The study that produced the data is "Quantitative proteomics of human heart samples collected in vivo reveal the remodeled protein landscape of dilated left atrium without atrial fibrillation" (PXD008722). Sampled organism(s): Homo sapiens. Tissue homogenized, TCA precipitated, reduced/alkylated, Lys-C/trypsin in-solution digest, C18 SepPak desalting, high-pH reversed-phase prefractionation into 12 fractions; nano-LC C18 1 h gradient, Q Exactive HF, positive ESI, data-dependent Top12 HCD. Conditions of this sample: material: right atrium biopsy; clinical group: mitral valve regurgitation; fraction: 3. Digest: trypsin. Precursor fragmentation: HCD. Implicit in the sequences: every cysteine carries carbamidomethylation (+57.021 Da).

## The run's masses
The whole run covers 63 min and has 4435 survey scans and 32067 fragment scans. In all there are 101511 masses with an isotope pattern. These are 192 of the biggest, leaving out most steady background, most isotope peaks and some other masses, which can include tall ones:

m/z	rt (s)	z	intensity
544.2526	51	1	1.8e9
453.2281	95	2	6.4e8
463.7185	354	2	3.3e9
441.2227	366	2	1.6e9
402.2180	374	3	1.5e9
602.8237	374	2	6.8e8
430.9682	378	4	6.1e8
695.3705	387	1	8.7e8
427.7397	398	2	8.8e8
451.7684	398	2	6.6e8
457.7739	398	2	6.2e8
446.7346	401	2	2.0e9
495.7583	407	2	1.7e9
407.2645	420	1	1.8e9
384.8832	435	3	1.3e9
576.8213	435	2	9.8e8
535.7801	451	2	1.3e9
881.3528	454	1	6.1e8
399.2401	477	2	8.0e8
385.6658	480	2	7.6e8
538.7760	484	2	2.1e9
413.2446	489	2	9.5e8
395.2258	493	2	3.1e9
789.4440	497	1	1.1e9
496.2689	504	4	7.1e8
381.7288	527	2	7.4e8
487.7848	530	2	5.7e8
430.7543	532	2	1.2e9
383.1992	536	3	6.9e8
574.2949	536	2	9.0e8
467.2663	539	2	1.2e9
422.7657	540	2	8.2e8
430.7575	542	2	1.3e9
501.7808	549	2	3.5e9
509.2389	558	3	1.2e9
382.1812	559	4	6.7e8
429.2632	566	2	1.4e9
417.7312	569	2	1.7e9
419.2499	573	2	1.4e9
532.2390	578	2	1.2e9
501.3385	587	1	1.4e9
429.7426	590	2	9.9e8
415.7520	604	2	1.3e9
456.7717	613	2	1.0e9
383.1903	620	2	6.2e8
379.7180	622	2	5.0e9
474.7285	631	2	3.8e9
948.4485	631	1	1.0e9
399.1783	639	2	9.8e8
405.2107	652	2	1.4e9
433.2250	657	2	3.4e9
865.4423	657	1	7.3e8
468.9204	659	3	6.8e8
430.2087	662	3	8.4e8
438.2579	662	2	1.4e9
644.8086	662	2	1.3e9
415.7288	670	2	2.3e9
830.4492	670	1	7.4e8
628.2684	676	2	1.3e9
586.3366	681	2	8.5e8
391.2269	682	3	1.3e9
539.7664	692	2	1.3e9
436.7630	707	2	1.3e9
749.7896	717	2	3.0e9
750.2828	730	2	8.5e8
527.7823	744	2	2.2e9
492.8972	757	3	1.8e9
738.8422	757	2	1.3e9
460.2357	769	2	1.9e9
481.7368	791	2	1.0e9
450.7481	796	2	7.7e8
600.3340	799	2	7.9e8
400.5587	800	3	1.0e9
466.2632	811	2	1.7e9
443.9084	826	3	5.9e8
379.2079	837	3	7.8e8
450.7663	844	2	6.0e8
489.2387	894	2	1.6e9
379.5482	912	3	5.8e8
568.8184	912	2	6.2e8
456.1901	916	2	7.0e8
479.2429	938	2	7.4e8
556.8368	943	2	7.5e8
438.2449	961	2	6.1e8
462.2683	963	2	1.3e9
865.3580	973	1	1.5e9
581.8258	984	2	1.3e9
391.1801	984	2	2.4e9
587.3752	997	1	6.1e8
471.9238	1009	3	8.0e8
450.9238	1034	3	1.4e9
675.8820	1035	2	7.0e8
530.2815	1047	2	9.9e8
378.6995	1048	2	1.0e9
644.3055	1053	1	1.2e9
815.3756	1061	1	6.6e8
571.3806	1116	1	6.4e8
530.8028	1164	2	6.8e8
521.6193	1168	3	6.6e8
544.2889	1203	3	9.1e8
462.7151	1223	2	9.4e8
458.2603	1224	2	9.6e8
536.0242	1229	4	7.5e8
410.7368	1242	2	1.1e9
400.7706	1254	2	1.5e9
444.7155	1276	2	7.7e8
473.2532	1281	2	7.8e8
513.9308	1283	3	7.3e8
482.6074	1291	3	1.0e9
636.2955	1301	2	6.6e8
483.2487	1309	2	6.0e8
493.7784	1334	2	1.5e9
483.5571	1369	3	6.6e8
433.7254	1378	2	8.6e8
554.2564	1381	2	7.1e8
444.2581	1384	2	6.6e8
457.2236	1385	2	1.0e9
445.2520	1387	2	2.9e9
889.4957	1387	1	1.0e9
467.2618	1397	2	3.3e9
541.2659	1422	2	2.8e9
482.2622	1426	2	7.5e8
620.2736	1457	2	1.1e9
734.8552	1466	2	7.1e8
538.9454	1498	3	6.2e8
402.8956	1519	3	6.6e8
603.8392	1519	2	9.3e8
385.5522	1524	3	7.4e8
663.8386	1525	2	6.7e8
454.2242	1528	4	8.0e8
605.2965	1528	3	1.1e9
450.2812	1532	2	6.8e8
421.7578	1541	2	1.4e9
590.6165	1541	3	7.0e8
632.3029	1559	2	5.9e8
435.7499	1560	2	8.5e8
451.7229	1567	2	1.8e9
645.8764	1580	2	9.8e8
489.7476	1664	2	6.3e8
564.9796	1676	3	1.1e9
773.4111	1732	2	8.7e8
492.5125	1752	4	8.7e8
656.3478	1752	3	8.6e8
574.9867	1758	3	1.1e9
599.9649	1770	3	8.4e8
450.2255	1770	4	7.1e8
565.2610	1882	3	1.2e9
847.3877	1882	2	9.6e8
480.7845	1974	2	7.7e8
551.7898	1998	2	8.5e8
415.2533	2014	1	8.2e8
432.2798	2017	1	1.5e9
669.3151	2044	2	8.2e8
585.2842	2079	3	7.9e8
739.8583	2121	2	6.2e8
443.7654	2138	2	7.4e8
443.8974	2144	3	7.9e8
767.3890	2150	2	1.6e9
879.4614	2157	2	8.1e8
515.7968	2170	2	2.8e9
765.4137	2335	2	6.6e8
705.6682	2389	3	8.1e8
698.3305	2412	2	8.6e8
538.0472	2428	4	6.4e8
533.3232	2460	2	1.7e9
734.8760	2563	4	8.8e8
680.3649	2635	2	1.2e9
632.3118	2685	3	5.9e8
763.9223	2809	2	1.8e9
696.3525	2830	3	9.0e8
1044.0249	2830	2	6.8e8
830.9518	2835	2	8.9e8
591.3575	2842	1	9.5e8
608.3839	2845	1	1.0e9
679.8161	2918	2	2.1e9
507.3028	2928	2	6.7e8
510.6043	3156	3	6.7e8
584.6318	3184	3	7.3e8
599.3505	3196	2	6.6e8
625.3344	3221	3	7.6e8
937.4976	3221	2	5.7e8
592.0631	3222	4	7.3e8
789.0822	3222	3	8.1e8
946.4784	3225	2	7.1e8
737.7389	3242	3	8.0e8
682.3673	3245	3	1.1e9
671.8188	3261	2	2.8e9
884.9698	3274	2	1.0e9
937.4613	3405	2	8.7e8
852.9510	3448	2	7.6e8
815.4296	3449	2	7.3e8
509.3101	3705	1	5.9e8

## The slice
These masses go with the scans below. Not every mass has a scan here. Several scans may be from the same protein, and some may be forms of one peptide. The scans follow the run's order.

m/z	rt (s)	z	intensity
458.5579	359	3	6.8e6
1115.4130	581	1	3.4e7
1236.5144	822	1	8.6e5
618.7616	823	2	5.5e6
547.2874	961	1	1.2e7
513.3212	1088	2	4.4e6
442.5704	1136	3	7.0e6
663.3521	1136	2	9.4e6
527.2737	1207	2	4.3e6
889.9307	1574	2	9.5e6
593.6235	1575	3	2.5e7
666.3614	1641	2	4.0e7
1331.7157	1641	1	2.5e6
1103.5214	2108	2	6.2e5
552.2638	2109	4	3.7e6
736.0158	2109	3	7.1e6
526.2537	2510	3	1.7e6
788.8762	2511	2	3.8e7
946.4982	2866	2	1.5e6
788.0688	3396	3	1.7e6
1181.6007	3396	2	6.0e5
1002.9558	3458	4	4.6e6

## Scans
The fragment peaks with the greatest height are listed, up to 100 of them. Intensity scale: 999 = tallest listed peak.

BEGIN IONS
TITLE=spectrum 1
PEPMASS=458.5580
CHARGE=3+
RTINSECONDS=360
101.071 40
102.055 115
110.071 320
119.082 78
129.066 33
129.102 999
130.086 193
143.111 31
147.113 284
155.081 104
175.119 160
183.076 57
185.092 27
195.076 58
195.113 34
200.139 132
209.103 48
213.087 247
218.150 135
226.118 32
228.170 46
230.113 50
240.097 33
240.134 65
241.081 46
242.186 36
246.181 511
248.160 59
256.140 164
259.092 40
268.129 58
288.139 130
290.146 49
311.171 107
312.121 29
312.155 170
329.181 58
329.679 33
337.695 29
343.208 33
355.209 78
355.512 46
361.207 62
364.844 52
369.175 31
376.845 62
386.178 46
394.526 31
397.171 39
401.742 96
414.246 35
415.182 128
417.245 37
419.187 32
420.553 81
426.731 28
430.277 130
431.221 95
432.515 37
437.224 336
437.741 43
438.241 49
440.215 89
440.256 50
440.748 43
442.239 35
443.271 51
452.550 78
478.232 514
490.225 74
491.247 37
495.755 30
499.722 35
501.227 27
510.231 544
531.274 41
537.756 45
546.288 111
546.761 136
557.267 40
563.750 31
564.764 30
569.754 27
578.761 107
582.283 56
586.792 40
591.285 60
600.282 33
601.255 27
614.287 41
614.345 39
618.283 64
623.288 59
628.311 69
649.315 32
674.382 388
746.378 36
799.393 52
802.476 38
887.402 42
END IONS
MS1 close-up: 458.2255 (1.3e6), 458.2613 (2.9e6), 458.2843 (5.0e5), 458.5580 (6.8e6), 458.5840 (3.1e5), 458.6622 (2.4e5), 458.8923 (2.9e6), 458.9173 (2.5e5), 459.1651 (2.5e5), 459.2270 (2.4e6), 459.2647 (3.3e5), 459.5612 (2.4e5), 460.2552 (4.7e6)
What each peak is: 147.113 [y1+], 218.150 [y2+], 355.209 [y3+], 557.267 [y5+], 799.393 [y7+], 288.139 [b4++], 510.231 [b8++], 578.761 [b9++], 129.102 [y1-H2O+], 130.086 [y1-NH3+], 200.139 [y2-H2O+], 600.282 [y10-H2O++], 442.239 [b3-H2O+], 887.402 [b7-NH3+], 501.227 [b8-H2O++], 569.754 [b9-H2O++], 437.224 [p-CH4SO+++], 452.550 [p-H2O+++], 102.055 [immonium E], 110.071 [immonium H]
Likeliest peptide: RRM[+15.9949]DEISDHAK (near certain, 99%)

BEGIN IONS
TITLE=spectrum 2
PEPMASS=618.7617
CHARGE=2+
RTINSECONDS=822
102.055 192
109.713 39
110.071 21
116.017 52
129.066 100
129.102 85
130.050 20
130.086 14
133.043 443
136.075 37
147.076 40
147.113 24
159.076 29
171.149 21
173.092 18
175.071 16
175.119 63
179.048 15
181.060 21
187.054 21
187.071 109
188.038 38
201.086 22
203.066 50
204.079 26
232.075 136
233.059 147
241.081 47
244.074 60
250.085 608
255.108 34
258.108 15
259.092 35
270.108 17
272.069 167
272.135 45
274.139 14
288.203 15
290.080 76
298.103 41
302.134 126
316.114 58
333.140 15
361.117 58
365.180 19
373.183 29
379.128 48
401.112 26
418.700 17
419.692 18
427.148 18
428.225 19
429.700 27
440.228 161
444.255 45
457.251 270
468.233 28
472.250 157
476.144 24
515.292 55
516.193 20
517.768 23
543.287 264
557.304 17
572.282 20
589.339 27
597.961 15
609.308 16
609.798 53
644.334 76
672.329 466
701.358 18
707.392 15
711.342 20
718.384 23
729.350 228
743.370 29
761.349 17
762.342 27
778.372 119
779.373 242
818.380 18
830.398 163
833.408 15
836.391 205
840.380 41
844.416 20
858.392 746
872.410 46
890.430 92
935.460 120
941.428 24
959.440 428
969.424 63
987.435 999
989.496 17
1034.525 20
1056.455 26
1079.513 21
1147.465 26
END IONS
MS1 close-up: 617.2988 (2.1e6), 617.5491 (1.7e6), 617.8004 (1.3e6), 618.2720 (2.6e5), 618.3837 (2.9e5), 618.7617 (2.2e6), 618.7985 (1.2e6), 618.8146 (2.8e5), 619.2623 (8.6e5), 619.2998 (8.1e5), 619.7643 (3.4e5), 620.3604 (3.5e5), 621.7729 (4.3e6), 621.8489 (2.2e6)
What each peak is: 250.085 [y2+], 379.128 [y3+], 272.135 [b2+], 373.183 [b3+], 472.250 [b4+], 543.287 [b5+], 672.329 [b6+], 729.350 [b7+], 365.180 [b7++], 858.392 [b8+], 429.700 [b8++], 987.435 [b9+], 1147.465 [b10+], 232.075 [y2-H2O+], 361.117 [y3-H2O+], 255.108 [b2-NH3+], 711.342 [b7-H2O+], 840.380 [b8-H2O+], 969.424 [b9-H2O+], 444.255 [a4+], 515.292 [a5+], 644.334 [a6+], 701.358 [a7+], 830.398 [a8+], 959.440 [a9+], 159.076 [EG-CO internal], 173.092 [AE-CO internal], 187.071 [EG internal], 201.086 [AE internal], 241.081 [EE-H2O internal], 258.108 [AEG internal], 259.092 [EE internal], 272.069 [EC-H2O internal], 290.080 [EC internal], 298.103 [EGE-H2O internal], 316.114 [EGE internal], 476.144 [GEEC internal], 102.055 [immonium E], 133.043 [immonium C(cam)]
Likeliest peptide: DRTVAEGEECA (near certain, 99%)

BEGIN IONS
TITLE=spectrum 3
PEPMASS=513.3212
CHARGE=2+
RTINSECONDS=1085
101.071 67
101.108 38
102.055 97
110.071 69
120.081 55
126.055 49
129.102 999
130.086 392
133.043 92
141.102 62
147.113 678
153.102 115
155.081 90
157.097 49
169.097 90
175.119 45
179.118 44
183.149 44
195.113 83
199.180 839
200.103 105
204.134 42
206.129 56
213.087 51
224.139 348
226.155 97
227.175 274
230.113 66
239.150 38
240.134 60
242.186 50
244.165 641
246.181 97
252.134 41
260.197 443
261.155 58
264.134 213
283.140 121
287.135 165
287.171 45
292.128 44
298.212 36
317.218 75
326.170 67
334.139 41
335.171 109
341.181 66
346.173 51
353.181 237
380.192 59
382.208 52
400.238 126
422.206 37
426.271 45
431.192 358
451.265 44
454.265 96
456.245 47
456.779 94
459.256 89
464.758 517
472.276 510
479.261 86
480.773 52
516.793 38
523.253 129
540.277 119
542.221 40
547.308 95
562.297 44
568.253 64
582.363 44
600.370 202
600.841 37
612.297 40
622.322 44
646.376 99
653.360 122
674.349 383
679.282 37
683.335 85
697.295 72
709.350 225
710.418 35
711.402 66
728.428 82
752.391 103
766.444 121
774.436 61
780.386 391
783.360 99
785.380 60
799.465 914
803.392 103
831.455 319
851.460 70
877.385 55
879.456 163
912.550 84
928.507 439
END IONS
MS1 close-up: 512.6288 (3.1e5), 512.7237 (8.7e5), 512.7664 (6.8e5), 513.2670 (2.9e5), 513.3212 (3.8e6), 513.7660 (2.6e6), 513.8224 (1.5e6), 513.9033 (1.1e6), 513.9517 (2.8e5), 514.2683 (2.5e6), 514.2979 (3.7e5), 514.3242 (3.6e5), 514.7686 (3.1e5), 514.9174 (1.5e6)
What each peak is: 147.113 [y1+], 260.197 [y2+], 472.276 [y4+], 600.370 [y5+], 728.428 [y6+], 799.465 [y7+], 400.238 [y7++], 912.550 [y8+], 456.779 [y8++], 227.175 [b2+], 298.212 [b3+], 426.271 [b4+], 766.444 [b7+], 129.102 [y1-H2O+], 130.086 [y1-NH3+], 242.186 [y2-H2O+], 454.265 [y4-H2O+], 582.363 [y5-H2O+], 710.418 [y6-H2O+], 711.402 [y6-NH3+], 199.180 [a2+], 326.170 [PDL internal], 341.181 [KPD internal], 101.071 [immonium Q], 101.108 [immonium K]
Likeliest peptide: LIAQKPDLK (near certain, 99%)

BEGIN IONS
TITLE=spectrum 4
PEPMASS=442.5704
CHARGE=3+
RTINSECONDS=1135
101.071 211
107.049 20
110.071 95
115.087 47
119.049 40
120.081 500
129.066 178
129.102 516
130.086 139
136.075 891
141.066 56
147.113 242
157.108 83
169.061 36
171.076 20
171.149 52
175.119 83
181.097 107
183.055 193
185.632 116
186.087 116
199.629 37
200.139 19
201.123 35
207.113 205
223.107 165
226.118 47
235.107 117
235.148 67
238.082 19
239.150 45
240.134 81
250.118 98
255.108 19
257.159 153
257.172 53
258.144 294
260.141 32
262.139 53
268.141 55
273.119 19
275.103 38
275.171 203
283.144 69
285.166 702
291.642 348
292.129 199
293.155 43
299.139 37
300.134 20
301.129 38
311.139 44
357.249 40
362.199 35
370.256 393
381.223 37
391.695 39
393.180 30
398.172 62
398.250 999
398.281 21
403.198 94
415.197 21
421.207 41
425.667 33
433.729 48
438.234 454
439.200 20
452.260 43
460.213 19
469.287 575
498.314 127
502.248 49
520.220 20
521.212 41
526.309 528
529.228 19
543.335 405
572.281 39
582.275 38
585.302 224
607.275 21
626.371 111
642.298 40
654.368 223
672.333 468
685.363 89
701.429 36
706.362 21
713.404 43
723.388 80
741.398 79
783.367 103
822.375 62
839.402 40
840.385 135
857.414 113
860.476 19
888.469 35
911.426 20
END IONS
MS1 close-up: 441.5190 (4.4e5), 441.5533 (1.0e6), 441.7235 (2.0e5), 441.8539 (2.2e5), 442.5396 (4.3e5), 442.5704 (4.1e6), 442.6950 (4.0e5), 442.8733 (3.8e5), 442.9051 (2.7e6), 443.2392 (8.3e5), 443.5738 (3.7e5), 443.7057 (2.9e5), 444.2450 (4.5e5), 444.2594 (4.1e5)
What each peak is: 147.113 [y1+], 275.171 [y2+], 438.234 [y3+], 585.302 [y4+], 293.155 [y4++], 672.333 [y5+], 857.414 [y7+], 285.166 [b2+], 398.250 [b3+], 199.629 [b3++], 469.287 [b4+], 235.148 [b4++], 526.309 [b5+], 654.368 [b6+], 741.398 [b7+], 888.469 [b8+], 129.102 [y1-H2O+], 130.086 [y1-NH3+], 257.159 [y2-H2O+], 258.144 [y2-NH3+], 421.207 [y3-NH3+], 783.367 [y6-NH3+], 391.695 [y6-H2O++], 839.402 [y7-H2O+], 840.385 [y7-NH3+], 911.426 [y8-NH3+], 268.141 [b2-NH3+], 381.223 [b3-NH3+], 452.260 [b4-NH3+], 723.388 [b7-H2O+], 362.199 [b7-H2O++], 257.172 [a2+], 370.256 [a3+], 498.314 [a5+], 626.371 [a6+], 713.404 [a7+], 860.476 [a8+], 129.066 [AG internal], 186.087 [GQ internal], 207.113 [SF-CO internal], 235.107 [SF internal], 255.108 [GQS-H2O internal], 273.119 [GQS internal], 283.144 [FY-CO internal], 292.129 [YQ internal], 311.139 [FY internal], 398.172 [SFY internal], 439.200 [FYQ internal], 101.071 [immonium Q], 120.081 [immonium F], 136.075 [immonium Y]
Likeliest peptide: RQLAGQSFYQK (near certain, 99%)

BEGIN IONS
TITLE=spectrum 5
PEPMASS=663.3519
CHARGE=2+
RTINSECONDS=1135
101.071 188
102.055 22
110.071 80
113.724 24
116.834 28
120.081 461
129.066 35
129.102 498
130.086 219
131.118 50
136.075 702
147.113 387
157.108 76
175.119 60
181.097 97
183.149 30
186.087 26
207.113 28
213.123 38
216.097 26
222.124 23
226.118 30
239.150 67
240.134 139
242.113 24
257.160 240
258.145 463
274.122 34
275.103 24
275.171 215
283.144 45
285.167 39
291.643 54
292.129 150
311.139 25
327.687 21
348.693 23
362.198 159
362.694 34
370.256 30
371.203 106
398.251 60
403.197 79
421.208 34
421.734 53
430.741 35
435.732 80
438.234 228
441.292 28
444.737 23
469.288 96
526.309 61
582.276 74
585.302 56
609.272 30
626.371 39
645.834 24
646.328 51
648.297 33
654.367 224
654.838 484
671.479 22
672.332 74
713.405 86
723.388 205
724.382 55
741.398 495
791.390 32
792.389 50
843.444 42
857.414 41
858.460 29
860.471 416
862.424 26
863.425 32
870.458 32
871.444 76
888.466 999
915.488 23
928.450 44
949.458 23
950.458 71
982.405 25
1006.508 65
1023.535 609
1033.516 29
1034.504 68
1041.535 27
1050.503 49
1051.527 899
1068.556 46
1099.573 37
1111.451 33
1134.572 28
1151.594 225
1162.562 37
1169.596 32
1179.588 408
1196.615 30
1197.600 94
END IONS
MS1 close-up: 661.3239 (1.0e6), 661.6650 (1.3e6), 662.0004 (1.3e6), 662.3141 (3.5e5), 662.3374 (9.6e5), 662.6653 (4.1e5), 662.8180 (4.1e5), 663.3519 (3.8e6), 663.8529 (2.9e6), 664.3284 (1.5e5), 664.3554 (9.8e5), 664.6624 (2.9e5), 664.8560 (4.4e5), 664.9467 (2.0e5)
Same neutral mass as scan 4, at another charge and at about the same time. The peaks in common include that scan's b7+, b8+, y1+, y2+, y3+, y4+, y5+ and y7+.
What each peak is: 147.113 [y1+], 275.171 [y2+], 438.234 [y3+], 585.302 [y4+], 672.332 [y5+], 857.414 [y7+], 928.450 [y8+], 1041.535 [y9+], 1169.596 [y10+], 285.167 [b2+], 398.251 [b3+], 469.288 [b4+], 526.309 [b5+], 654.367 [b6+], 327.687 [b6++], 741.398 [b7+], 371.203 [b7++], 888.466 [b8+], 444.737 [b8++], 1051.527 [b9+], 1179.588 [b10+], 129.102 [y1-H2O+], 130.086 [y1-NH3+], 257.160 [y2-H2O+], 258.145 [y2-NH3+], 421.208 [y3-NH3+], 723.388 [b7-H2O+], 362.198 [b7-H2O++], 362.694 [b7-NH3++], 870.458 [b8-H2O+], 871.444 [b8-NH3+], 435.732 [b8-H2O++], 1033.516 [b9-H2O+], 1034.504 [b9-NH3+], 1162.562 [b10-NH3+], 370.256 [a3+], 441.292 [a4+], 626.371 [a6+], 713.405 [a7+], 860.471 [a8+], 1023.535 [a9+], 1151.594 [a10+], 654.838 [p-NH3++], 129.066 [AG internal], 186.087 [GQ internal], 216.097 [QS internal], 283.144 [FY-CO internal], 292.129 [YQ internal], 311.139 [FY internal], 101.071 [immonium Q], 120.081 [immonium F], 136.075 [immonium Y]
Likeliest peptide: RQLAGQSFYQK (near certain, 99%)

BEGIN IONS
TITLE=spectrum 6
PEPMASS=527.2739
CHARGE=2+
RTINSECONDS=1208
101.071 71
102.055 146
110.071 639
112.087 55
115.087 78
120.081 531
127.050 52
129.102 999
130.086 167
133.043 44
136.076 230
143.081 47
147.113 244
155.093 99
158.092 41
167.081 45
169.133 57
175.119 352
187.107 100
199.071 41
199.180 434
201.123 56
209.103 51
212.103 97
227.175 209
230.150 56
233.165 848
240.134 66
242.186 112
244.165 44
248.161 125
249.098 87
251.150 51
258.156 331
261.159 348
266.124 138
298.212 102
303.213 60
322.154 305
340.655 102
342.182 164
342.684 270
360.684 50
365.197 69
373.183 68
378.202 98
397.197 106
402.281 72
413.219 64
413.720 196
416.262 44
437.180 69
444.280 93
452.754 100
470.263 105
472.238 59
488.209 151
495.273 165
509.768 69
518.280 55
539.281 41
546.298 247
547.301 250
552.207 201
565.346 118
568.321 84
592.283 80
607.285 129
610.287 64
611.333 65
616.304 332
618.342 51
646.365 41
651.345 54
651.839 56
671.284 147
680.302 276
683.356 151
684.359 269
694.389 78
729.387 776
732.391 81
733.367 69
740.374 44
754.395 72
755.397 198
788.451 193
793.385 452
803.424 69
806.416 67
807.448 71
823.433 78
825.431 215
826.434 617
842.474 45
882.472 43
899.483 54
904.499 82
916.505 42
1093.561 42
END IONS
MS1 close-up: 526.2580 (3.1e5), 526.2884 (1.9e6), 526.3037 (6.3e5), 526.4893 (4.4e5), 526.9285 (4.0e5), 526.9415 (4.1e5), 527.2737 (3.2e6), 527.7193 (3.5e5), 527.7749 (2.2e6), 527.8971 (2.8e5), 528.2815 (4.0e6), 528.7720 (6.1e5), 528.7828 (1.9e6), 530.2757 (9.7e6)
What each peak is: 175.119 [y1+], 322.154 [y2+], 437.180 [y3+], 552.207 [y4+], 680.302 [y5+], 340.655 [y5++], 793.385 [y6+], 397.197 [y6++], 261.159 [b2+], 732.391 [b6+], 158.092 [y1-NH3+], 258.156 [y2-CH4SO+], 373.183 [y3-CH4SO+], 488.209 [y4-CH4SO+], 616.304 [y5-CH4SO+], 729.387 [y6-CH4SO+], 365.197 [y6-CH4SO++], 842.474 [y7-CH4SO+], 233.165 [a2+], 495.273 [p-CH4SO++], 472.238 [LKDD internal], 112.087 [immonium R-NH3], 120.081 [immonium F]
Likeliest peptide: FILKDDM[+15.9949]R (near certain, 99%)

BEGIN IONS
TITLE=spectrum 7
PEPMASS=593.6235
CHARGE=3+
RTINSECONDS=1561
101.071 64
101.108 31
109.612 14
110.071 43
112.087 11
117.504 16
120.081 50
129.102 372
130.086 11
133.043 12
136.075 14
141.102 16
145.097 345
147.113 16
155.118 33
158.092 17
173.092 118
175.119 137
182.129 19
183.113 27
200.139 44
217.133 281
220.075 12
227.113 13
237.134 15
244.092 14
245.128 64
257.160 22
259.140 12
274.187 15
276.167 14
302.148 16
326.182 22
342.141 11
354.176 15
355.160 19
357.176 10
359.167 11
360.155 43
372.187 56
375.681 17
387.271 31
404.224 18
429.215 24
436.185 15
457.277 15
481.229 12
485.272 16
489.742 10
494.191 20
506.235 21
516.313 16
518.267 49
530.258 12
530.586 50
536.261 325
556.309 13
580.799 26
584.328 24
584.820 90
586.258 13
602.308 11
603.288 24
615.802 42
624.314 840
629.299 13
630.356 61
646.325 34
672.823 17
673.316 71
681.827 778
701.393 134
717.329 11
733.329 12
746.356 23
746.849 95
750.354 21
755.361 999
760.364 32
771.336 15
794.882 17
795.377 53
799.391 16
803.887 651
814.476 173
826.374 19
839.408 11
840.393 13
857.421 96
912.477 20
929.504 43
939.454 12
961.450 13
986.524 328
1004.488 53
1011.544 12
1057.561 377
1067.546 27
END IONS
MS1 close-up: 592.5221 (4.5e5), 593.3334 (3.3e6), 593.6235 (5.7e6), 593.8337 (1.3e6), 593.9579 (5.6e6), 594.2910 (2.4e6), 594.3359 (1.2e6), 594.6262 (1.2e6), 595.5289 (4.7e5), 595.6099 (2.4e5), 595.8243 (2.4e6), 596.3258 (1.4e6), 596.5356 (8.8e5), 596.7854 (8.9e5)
What each peak is: 175.119 [y1+], 276.167 [y2+], 404.224 [y3+], 518.267 [y4+], 646.325 [y5+], 760.364 [y6+], 857.421 [y7+], 429.215 [y7++], 1004.488 [y8+], 580.799 [y9++], 624.314 [y10++], 681.827 [y11++], 755.361 [y12++], 803.887 [y13++], 536.261 [y13+++], 839.408 [y14++], 173.092 [b2+], 158.092 [y1-NH3+], 259.140 [y2-NH3+], 629.299 [y5-NH3+], 840.393 [y7-NH3+], 615.802 [y10-NH3++], 672.823 [y11-H2O++], 673.316 [y11-NH3++], 746.356 [y12-H2O++], 746.849 [y12-NH3++], 794.882 [y13-H2O++], 795.377 [y13-NH3++], 145.097 [a2+], 217.133 [PF-CO internal], 245.128 [PF internal], 359.167 [DSR internal], 360.155 [PFD internal], 506.235 [FDSR internal], 603.288 [PFDSR internal], 750.354 [PFDSRF internal], 101.071 [immonium Q], 112.087 [immonium R-NH3], 120.081 [immonium F]
Likeliest peptide: TAPFDSRFPNQNQTR (near certain, 99%)

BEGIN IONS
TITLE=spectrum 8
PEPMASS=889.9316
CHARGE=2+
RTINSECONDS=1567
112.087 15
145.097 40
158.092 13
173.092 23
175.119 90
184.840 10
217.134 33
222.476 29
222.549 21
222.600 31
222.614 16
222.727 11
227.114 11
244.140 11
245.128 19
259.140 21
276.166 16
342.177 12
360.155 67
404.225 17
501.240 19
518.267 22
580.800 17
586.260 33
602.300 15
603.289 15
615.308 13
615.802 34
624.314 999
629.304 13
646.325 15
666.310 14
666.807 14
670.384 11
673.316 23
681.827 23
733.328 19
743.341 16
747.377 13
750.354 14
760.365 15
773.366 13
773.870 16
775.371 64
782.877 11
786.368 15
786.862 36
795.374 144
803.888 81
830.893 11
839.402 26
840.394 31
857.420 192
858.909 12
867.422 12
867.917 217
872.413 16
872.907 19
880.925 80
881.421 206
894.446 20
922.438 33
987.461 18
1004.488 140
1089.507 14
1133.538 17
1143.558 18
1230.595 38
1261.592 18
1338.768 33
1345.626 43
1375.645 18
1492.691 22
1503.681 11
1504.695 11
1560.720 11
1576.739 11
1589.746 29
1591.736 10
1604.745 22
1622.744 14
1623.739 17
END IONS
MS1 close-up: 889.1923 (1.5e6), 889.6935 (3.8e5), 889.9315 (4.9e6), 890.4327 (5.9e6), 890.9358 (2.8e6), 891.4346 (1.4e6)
The same neutral mass as scan 7, in a different charge state and at about the same time. Recurring here: that scan's y6+, y7+, y8+, y9++, y10++, y11++, y13++ and y14++.
What each peak is: 175.119 [y1+], 276.166 [y2+], 404.225 [y3+], 518.267 [y4+], 646.325 [y5+], 760.365 [y6+], 857.420 [y7+], 1004.488 [y8+], 580.800 [y9++], 624.314 [y10++], 681.827 [y11++], 803.888 [y13++], 839.402 [y14++], 173.092 [b2+], 775.371 [b7+], 922.438 [b8+], 1133.538 [b10+], 1261.592 [b11+], 1375.645 [b12+], 1503.681 [b13+], 1604.745 [b14+], 158.092 [y1-NH3+], 259.140 [y2-NH3+], 501.240 [y4-NH3+], 629.304 [y5-NH3+], 743.341 [y6-NH3+], 840.394 [y7-NH3+], 987.461 [y8-NH3+], 1143.558 [y9-NH3+], 1230.595 [y10-NH3+], 615.308 [y10-H2O++], 615.802 [y10-NH3++], 1345.626 [y11-NH3+], 673.316 [y11-NH3++], 1492.691 [y12-NH3+], 1589.746 [y13-NH3+], 795.374 [y13-NH3++], 830.893 [y14-NH3++], 145.097 [a2+], 747.377 [a7+], 894.446 [a8+], 1576.739 [a14+], 880.925 [p-H2O++], 881.421 [p-NH3++], 217.134 [PF-CO internal], 244.140 [SR internal], 245.128 [PF internal], 360.155 [PFD internal], 603.289 [PFDSR internal], 750.354 [PFDSRF internal], 112.087 [immonium R-NH3], 1504.695 [b13+ iso1]
Likeliest peptide: TAPFDSRFPNQNQTR (near certain, 99%)

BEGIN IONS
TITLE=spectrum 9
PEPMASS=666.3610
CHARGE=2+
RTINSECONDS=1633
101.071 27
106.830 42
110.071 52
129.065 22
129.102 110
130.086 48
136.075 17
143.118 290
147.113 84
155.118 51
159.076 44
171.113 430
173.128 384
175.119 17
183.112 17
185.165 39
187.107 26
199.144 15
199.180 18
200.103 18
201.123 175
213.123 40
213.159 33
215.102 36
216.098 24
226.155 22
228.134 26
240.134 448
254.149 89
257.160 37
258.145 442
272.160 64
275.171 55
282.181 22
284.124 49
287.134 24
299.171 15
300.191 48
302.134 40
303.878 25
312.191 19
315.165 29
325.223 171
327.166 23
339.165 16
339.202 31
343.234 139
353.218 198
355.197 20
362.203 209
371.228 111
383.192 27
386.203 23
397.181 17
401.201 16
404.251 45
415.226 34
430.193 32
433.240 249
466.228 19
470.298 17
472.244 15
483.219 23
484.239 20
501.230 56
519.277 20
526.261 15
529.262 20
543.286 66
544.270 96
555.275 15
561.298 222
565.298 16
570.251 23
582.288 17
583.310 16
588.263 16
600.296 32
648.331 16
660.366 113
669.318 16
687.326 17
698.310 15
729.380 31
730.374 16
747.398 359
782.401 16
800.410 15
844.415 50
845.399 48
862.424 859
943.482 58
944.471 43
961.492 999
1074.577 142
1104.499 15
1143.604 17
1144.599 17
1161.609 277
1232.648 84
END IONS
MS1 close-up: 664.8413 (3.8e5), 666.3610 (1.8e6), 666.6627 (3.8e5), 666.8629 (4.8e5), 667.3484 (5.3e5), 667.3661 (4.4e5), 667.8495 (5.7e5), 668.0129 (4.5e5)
What each peak is: 147.113 [y1+], 275.171 [y2+], 362.203 [y3+], 433.240 [y4+], 561.298 [y5+], 660.366 [y6+], 747.398 [y7+], 862.424 [y8+], 961.492 [y9+], 1074.577 [y10+], 1161.609 [y11+], 1232.648 [y12+], 171.113 [b2+], 258.145 [b3+], 371.228 [b4+], 470.298 [b5+], 129.102 [y1-H2O+], 130.086 [y1-NH3+], 257.160 [y2-H2O+], 415.226 [y4-H2O+], 543.286 [y5-H2O+], 544.270 [y5-NH3+], 729.380 [y7-H2O+], 730.374 [y7-NH3+], 844.415 [y8-H2O+], 845.399 [y8-NH3+], 943.482 [y9-H2O+], 944.471 [y9-NH3+], 472.244 [y9-H2O++], 1143.604 [y11-H2O+], 240.134 [b3-H2O+], 353.218 [b4-H2O+], 143.118 [a2+], 343.234 [a4+], 159.076 [AS internal], 173.128 [SI-CO internal], 183.112 [SI-H2O internal], 185.165 [IV-CO internal], 187.107 [SV internal], 200.103 [QA internal], 201.123 [SI internal], 213.159 [IV internal], 215.102 [VD internal], 216.098 [SQ internal], 228.134 [VQ internal], 254.149 [ASI-H2O internal], 272.160 [ASI internal], 282.181 [SIV-H2O internal], 284.124 [VDS-H2O internal], 287.134 [QAS internal], 299.171 [VQA internal], 300.191 [SIV internal], 302.134 [VDS internal], 315.165 [SVQ internal], 386.203 [SVQA internal], 401.201 [VDSV internal], 430.193 [DSVQ internal], 101.071 [immonium Q], 1144.599 [y11-H2O+ iso1]
Likeliest peptide: VASIVDSVQASQK (near certain, 99%)

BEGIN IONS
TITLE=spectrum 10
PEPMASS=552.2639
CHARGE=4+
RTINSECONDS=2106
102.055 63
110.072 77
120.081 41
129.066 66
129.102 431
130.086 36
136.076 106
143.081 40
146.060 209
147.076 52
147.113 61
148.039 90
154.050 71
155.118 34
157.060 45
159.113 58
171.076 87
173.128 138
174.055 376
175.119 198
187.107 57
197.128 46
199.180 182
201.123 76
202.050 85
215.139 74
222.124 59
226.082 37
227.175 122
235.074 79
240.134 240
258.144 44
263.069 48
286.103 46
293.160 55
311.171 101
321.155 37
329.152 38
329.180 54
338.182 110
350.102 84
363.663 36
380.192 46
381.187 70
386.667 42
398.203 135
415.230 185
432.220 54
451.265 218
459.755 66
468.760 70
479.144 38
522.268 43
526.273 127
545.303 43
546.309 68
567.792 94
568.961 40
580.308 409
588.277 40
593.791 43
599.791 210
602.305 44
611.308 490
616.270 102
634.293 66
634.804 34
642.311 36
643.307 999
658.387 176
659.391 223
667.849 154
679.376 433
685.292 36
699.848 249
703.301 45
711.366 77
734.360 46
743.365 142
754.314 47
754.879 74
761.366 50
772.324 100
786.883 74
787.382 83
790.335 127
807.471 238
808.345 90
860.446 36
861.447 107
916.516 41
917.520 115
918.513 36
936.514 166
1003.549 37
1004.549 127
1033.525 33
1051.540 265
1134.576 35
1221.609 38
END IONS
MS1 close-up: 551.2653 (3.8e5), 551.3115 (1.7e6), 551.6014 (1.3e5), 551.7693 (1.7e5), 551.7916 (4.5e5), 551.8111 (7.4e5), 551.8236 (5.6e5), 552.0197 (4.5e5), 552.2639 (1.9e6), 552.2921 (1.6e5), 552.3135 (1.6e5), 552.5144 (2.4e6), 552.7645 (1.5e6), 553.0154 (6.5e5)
What each peak is: 175.119 [y1+], 338.182 [y2+], 451.265 [y3+], 580.308 [y4+], 679.376 [y5+], 807.471 [y6+], 936.514 [y7+], 468.760 [y7++], 1051.540 [y8+], 526.273 [y8++], 599.791 [y9++], 643.307 [y10++], 699.848 [y11++], 743.365 [y12++], 786.883 [y13++], 258.144 [b2+], 329.180 [b3+], 808.345 [b7+], 321.155 [y2-NH3+], 459.755 [y7-H2O++], 1033.525 [y8-H2O+], 1134.576 [y9-CH4SO+], 567.792 [y9-CH4SO++], 1221.609 [y10-CH4SO+], 611.308 [y10-CH4SO++], 667.849 [y11-CH4SO++], 711.366 [y12-CH4SO++], 734.360 [y12-H2O++], 754.879 [y13-CH4SO++], 240.134 [b2-H2O+], 311.171 [b3-H2O+], 398.203 [b4-H2O+], 616.270 [b5-H2O+], 703.301 [b6-H2O+], 790.335 [b7-H2O+], 102.055 [a1+], 173.128 [SL-CO internal], 201.123 [SL internal], 235.074 [SM[+15.9949] internal], 263.069 [M[+15.9949]D internal], 350.102 [SM[+15.9949]D internal], 479.144 [SM[+15.9949]DE internal], 136.076 [immonium Y], 787.382 [y13++ iso1]
Likeliest peptide: EKASW[+31.9898]SSLSM[+15.9949]DEKVELYR (very likely, 90%)

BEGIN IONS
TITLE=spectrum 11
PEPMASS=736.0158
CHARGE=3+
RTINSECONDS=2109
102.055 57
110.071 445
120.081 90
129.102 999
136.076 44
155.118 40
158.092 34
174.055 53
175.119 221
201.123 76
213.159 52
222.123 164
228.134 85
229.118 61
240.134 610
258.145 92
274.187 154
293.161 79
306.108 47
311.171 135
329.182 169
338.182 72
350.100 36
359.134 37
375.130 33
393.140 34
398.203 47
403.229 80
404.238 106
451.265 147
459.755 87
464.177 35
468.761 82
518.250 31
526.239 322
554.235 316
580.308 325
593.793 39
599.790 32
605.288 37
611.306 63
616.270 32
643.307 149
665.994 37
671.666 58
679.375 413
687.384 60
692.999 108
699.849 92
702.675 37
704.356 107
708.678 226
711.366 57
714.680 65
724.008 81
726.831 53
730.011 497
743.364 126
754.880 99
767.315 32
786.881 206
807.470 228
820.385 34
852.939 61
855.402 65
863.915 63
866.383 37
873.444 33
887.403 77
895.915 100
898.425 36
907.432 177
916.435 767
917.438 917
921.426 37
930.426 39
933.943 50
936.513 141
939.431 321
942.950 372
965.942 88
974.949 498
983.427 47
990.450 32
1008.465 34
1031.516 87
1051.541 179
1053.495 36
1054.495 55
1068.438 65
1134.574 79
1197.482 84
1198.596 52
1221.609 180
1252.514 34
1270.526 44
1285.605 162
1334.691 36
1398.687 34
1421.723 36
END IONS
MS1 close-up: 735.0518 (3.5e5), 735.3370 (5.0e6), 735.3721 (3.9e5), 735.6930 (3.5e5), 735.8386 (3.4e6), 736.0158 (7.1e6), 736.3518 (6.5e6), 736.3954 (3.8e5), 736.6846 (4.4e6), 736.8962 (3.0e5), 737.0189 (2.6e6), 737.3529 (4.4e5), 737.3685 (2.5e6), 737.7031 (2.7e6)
The same neutral mass as scan 10, in a different charge state and at about the same time. Shared peaks include that scan's y7+, y7++, y8+, y9++, y10++, y11++, y12++ and y13++.
What each peak is: 175.119 [y1+], 338.182 [y2+], 451.265 [y3+], 580.308 [y4+], 679.375 [y5+], 807.470 [y6+], 404.238 [y6++], 936.513 [y7+], 468.761 [y7++], 1051.541 [y8+], 599.790 [y9++], 1285.605 [y10+], 643.307 [y10++], 1398.687 [y11+], 699.849 [y11++], 743.364 [y12++], 786.881 [y13++], 895.915 [y14++], 939.431 [y15++], 974.949 [y16++], 692.999 [y17+++], 258.145 [b2+], 329.182 [b3+], 921.426 [b8+], 1008.465 [b9+], 1270.526 [b11+], 158.092 [y1-NH3+], 459.755 [y7-H2O++], 1134.574 [y9-CH4SO+], 1221.609 [y10-CH4SO+], 611.306 [y10-CH4SO++], 1334.691 [y11-CH4SO+], 1421.723 [y12-CH4SO+], 711.366 [y12-CH4SO++], 754.880 [y13-CH4SO++], 863.915 [y14-CH4SO++], 887.403 [y14-NH3++], 907.432 [y15-CH4SO++], 930.426 [y15-H2O++], 942.950 [y16-CH4SO++], 965.942 [y16-H2O++], 240.134 [b2-H2O+], 311.171 [b3-H2O+], 398.203 [b4-H2O+], 616.270 [b5-H2O+], 990.450 [b9-H2O+], 1252.514 [b11-H2O+], 102.055 [a1+], 714.680 [p-CH4SO+++], 730.011 [p-H2O+++], 201.123 [SL internal], 229.118 [VE internal], 306.108 [SW[+31.9898] internal], 350.100 [SM[+15.9949]D internal], 375.130 [SW[+31.9898]S-H2O internal], 393.140 [SW[+31.9898]S internal], 464.177 [ASW[+31.9898]S internal], 136.076 [immonium Y]
Likeliest peptide: EKASW[+31.9898]SSLSM[+15.9949]DEKVELYR (very likely, 90%)

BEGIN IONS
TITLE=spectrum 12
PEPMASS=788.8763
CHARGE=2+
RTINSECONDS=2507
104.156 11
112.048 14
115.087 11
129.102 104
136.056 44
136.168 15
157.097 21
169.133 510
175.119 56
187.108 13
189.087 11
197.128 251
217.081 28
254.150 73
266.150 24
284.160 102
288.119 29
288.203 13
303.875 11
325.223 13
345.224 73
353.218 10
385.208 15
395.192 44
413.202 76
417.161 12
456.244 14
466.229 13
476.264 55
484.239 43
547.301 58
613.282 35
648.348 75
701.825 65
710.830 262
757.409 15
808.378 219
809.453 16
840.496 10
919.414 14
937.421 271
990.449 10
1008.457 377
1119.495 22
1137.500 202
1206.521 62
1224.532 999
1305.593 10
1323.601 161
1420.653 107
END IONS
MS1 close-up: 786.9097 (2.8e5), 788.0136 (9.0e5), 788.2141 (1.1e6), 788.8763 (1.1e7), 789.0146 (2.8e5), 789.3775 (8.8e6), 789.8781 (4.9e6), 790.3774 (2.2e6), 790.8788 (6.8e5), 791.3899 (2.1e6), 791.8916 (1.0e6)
What each peak is: 175.119 [y1+], 288.203 [y2+], 345.224 [y3+], 476.264 [y4+], 547.301 [y5+], 648.348 [y6+], 808.378 [y7+], 937.421 [y8+], 1008.457 [y9+], 1137.500 [y10+], 1224.532 [y11+], 1323.601 [y12+], 1420.653 [y13+], 710.830 [y13++], 157.097 [b2+], 254.150 [b3+], 353.218 [b4+], 919.414 [y8-H2O+], 990.449 [y9-H2O+], 1119.495 [y10-H2O+], 1206.521 [y11-H2O+], 1305.593 [y12-H2O+], 701.825 [y13-H2O++], 129.102 [a2+], 325.223 [a4+], 169.133 [VP-CO internal], 187.108 [VS internal], 189.087 [SE-CO internal], 197.128 [VP internal], 217.081 [SE internal], 266.150 [PVS-H2O internal], 284.160 [PVS internal], 288.119 [SEA internal], 413.202 [PVSE internal], 417.161 [SEAE internal], 484.239 [PVSEA internal], 613.282 [PVSEAE internal]
Likeliest peptide: GVPVSEAECTAMGLR (near certain, 99%)

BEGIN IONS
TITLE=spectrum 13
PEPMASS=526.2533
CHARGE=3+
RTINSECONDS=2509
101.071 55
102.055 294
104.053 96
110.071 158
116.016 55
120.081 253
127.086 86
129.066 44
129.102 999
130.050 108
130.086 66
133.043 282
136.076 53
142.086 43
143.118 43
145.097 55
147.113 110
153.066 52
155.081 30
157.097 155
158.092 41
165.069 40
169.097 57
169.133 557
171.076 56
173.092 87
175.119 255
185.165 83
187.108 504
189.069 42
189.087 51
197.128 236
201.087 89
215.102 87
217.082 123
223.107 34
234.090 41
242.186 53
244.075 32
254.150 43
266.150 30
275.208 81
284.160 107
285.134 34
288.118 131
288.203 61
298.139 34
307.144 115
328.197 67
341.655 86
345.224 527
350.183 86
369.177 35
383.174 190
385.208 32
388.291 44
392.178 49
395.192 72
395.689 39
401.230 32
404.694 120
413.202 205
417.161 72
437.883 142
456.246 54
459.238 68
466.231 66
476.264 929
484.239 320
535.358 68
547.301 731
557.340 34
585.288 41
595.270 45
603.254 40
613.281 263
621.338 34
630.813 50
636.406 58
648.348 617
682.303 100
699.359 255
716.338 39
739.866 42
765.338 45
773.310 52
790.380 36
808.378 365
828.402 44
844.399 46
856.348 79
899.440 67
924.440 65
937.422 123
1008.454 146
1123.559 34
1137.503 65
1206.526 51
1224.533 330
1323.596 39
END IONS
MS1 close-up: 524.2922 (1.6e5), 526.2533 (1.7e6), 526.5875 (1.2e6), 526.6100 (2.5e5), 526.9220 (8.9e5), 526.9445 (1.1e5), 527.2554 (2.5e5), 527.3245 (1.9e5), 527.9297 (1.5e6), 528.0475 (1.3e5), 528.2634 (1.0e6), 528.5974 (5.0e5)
Same neutral mass as scan 12, in a different charge state and at about the same time. Recurring here: that scan's y5+, y6+, y7+, y8+, y9+, y10+, y11+ and y12+.
What each peak is: 175.119 [y1+], 288.203 [y2+], 345.224 [y3+], 476.264 [y4+], 547.301 [y5+], 648.348 [y6+], 808.378 [y7+], 404.694 [y7++], 937.422 [y8+], 1008.454 [y9+], 1137.503 [y10+], 1224.533 [y11+], 1323.596 [y12+], 157.097 [b2+], 254.150 [b3+], 158.092 [y1-NH3+], 328.197 [y3-NH3+], 459.238 [y4-NH3+], 395.689 [y7-H2O++], 1206.526 [y11-H2O+], 129.102 [a2+], 145.097 [TA-CO internal], 155.081 [TA-H2O internal], 169.097 [VS-H2O internal], 169.133 [VP-CO internal], 173.092 [TA internal], 187.108 [VS internal], 189.069 [MG internal], 189.087 [SE-CO internal], 197.128 [VP internal], 201.087 [EA internal], 217.082 [SE internal], 266.150 [PVS-H2O internal], 284.160 [PVS internal], 288.118 [SEA internal], 413.202 [PVSE internal], 417.161 [SEAE internal], 484.239 [PVSEA internal], 613.281 [PVSEAE internal], 102.055 [immonium E], 104.053 [immonium M], 133.043 [immonium C(cam)]
Likeliest peptide: GVPVSEAECTAMGLR (near certain, 99%)

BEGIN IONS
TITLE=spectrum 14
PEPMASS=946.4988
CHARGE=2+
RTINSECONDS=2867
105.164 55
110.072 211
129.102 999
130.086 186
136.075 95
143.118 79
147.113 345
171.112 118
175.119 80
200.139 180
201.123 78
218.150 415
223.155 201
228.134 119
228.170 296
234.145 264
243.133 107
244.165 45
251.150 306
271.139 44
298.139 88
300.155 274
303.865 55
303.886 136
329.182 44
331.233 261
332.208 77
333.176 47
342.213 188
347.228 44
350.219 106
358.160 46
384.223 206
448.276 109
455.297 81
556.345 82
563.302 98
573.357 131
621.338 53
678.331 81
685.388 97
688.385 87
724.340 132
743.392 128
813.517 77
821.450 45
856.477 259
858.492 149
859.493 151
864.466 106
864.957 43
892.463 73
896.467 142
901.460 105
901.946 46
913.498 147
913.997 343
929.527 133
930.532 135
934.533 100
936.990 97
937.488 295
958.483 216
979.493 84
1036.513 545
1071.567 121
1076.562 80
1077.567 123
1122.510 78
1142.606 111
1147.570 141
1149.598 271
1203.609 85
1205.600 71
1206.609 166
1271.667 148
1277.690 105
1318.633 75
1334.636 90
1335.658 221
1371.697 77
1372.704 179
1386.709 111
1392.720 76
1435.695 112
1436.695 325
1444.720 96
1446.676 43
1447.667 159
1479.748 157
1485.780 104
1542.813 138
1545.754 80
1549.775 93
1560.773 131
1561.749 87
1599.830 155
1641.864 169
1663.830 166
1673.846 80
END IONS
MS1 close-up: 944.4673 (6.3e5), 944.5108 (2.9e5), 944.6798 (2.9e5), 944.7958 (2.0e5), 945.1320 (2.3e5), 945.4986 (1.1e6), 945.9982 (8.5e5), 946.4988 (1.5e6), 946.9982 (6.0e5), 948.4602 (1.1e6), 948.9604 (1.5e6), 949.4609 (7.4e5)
What each peak is: 147.113 [y1+], 234.145 [y2+], 347.228 [y3+], 448.276 [y4+], 563.302 [y5+], 678.331 [y6+], 892.463 [y8+], 979.493 [y9+], 1036.513 [y10+], 1149.598 [y11+], 1277.690 [y12+], 1392.720 [y13+], 1479.748 [y14+], 171.112 [b2+], 300.155 [b3+], 743.392 [b7+], 856.477 [b8+], 913.498 [b9+], 1444.720 [b14+], 1545.754 [b15+], 129.102 [y1-H2O+], 130.086 [y1-NH3+], 896.467 [b9-NH3+], 143.118 [a2+], 937.488 [p-H2O++]
Likeliest peptide: LGELSDKIGSTIDDTISK (near certain, 99%)
Likely interfering peptide: VKNLTEEM[+15.9949]AGLDEIIAK (2+), giving 218.150 [y2+], 228.170 [b2+], 331.233 [y3+], 342.213 [b3+], 455.297 [b4+], 556.345 [b5+], 573.357 [y5+], 685.388 [b6+], 688.385 [y6+], 858.492 [y8+], 929.527 [y9+], 1076.562 [y10+], 1205.600 [y11+], 1435.695 [y13+], 1446.676 [b13+]

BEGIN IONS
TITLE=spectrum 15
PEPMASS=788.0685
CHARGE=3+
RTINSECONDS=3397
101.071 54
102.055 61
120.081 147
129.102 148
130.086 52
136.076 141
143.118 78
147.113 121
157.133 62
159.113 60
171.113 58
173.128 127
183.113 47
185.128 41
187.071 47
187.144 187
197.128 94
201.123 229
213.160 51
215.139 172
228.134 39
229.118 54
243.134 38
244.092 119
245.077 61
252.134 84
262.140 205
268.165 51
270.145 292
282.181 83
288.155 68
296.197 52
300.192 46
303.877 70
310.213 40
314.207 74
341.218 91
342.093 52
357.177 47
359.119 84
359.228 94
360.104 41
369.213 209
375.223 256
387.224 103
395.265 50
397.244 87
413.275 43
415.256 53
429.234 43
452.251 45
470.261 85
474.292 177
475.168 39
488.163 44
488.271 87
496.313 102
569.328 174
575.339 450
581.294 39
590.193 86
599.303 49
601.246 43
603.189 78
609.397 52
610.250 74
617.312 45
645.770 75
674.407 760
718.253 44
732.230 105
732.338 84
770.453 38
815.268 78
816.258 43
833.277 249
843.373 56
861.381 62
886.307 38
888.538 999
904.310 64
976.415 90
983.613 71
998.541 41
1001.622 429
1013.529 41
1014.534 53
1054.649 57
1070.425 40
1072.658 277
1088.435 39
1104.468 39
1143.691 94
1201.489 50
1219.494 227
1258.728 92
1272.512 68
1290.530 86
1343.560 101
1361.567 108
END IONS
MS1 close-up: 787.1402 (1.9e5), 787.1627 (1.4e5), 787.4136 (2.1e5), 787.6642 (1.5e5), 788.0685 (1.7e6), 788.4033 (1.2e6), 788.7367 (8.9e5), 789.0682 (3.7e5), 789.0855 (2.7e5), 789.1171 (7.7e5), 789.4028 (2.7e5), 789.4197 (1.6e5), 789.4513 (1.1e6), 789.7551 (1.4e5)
What each peak is: 147.113 [y1+], 262.140 [y2+], 375.223 [y3+], 474.292 [y4+], 575.339 [y5+], 674.407 [y6+], 888.538 [y8+], 1001.622 [y9+], 1072.658 [y10+], 1143.691 [y11+], 1258.728 [y12+], 201.123 [b2+], 288.155 [b3+], 387.224 [b4+], 488.271 [b5+], 617.312 [b6+], 732.338 [b7+], 861.381 [b8+], 976.415 [b9+], 1104.468 [b10+], 1219.494 [b11+], 1290.530 [b12+], 1361.567 [b13+], 129.102 [y1-H2O+], 130.086 [y1-NH3+], 983.613 [y9-H2O+], 1054.649 [y10-H2O+], 183.113 [b2-H2O+], 270.145 [b3-H2O+], 369.213 [b4-H2O+], 470.261 [b5-H2O+], 599.303 [b6-H2O+], 843.373 [b8-H2O+], 1201.489 [b11-H2O+], 1272.512 [b12-H2O+], 1343.560 [b13-H2O+], 173.128 [a2+], 359.228 [a4+], 157.133 [AL-CO internal], 185.128 [AL internal], 187.071 [DA internal], 187.144 [LT-CO internal], 197.128 [LT-H2O internal], 213.160 [IV internal], 215.139 [LT internal], 229.118 [LD internal], 244.092 [DQ internal], 245.077 [ED internal], 282.181 [VTV-H2O internal], 296.197 [TIV-H2O internal], 300.192 [VTV internal], 314.207 [TIV internal], 342.093 [DED-H2O internal], 359.119 [DQD internal], 360.104 [DED internal], 413.275 [IVTV internal], 415.256 [TIVT internal], 429.234 [TVLD internal], 475.168 [TEDE internal], 488.163 [DEDQ internal], 101.071 [immonium Q], 102.055 [immonium E]
Likeliest peptide: LSSVTEDEDQDAALTIVTVLDK (near certain, 99%)

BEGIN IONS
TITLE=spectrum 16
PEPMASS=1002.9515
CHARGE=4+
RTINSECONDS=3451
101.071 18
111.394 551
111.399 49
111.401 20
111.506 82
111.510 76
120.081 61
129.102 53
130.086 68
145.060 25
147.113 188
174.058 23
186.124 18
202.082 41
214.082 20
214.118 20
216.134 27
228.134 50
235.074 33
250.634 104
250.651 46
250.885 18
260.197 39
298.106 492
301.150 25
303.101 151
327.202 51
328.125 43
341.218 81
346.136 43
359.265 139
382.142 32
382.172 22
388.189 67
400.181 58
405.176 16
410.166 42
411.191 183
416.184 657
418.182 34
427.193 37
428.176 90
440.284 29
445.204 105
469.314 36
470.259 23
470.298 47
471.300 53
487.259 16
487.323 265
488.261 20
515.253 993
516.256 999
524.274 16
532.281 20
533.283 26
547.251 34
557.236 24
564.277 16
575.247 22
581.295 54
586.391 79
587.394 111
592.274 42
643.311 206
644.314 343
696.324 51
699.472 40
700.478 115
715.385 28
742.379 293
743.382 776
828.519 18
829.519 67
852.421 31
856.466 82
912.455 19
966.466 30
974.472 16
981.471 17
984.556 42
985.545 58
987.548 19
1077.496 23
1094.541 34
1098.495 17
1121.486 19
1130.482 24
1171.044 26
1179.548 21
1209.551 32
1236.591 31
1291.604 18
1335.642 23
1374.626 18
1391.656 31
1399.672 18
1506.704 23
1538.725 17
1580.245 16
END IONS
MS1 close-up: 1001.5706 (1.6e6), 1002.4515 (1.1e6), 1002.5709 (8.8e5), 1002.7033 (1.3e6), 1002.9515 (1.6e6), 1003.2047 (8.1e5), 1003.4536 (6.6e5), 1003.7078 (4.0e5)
What each peak is: none
Likeliest peptide: unknown

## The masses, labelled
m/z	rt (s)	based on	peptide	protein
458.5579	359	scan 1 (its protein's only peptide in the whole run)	RRM[+15.9949]DEISDHAK	EIF5 (rests on one peptide)
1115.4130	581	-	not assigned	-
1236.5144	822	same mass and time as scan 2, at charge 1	DRTVAEGEECA	CAVIN4
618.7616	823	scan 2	DRTVAEGEECA	CAVIN4
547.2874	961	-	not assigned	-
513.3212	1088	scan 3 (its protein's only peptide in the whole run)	LIAQKPDLK	MAPDA (rests on one peptide)
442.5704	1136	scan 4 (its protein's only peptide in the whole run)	RQLAGQSFYQK	FBLIM1 (rests on one peptide)
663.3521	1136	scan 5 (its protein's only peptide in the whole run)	RQLAGQSFYQK	FBLIM1 (rests on one peptide)
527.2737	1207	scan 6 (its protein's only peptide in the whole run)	FILKDDM[+15.9949]R	TECRL (rests on one peptide)
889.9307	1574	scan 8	TAPFDSRFPNQNQTR	COX6B1
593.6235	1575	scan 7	TAPFDSRFPNQNQTR	COX6B1
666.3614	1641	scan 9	VASIVDSVQASQK	CAVIN4
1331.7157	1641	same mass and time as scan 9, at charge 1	VASIVDSVQASQK	CAVIN4
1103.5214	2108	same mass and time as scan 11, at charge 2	EKASW[+31.9898]SSLSM[+15.9949]DEKVELYR	COX4I1
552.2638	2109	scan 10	EKASW[+31.9898]SSLSM[+15.9949]DEKVELYR	COX4I1
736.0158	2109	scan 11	EKASW[+31.9898]SSLSM[+15.9949]DEKVELYR	COX4I1
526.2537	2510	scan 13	GVPVSEAECTAMGLR	MTARC2 (or a close relative)
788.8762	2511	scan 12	GVPVSEAECTAMGLR	MTARC2 (or a close relative)
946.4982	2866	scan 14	LGELSDKIGSTIDDTISK	CLINT1
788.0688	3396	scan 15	LSSVTEDEDQDAALTIVTVLDK	CAVIN4
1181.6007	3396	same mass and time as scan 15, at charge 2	LSSVTEDEDQDAALTIVTVLDK	CAVIN4
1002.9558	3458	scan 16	not assigned	-

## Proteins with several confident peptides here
- Scans 2, 9 and 15: 3 peptides of Caveolae-associated protein 4 (CAVIN4, Q5BKX8). These scans cover residues 18-52 and 279-289 of its 364 residues.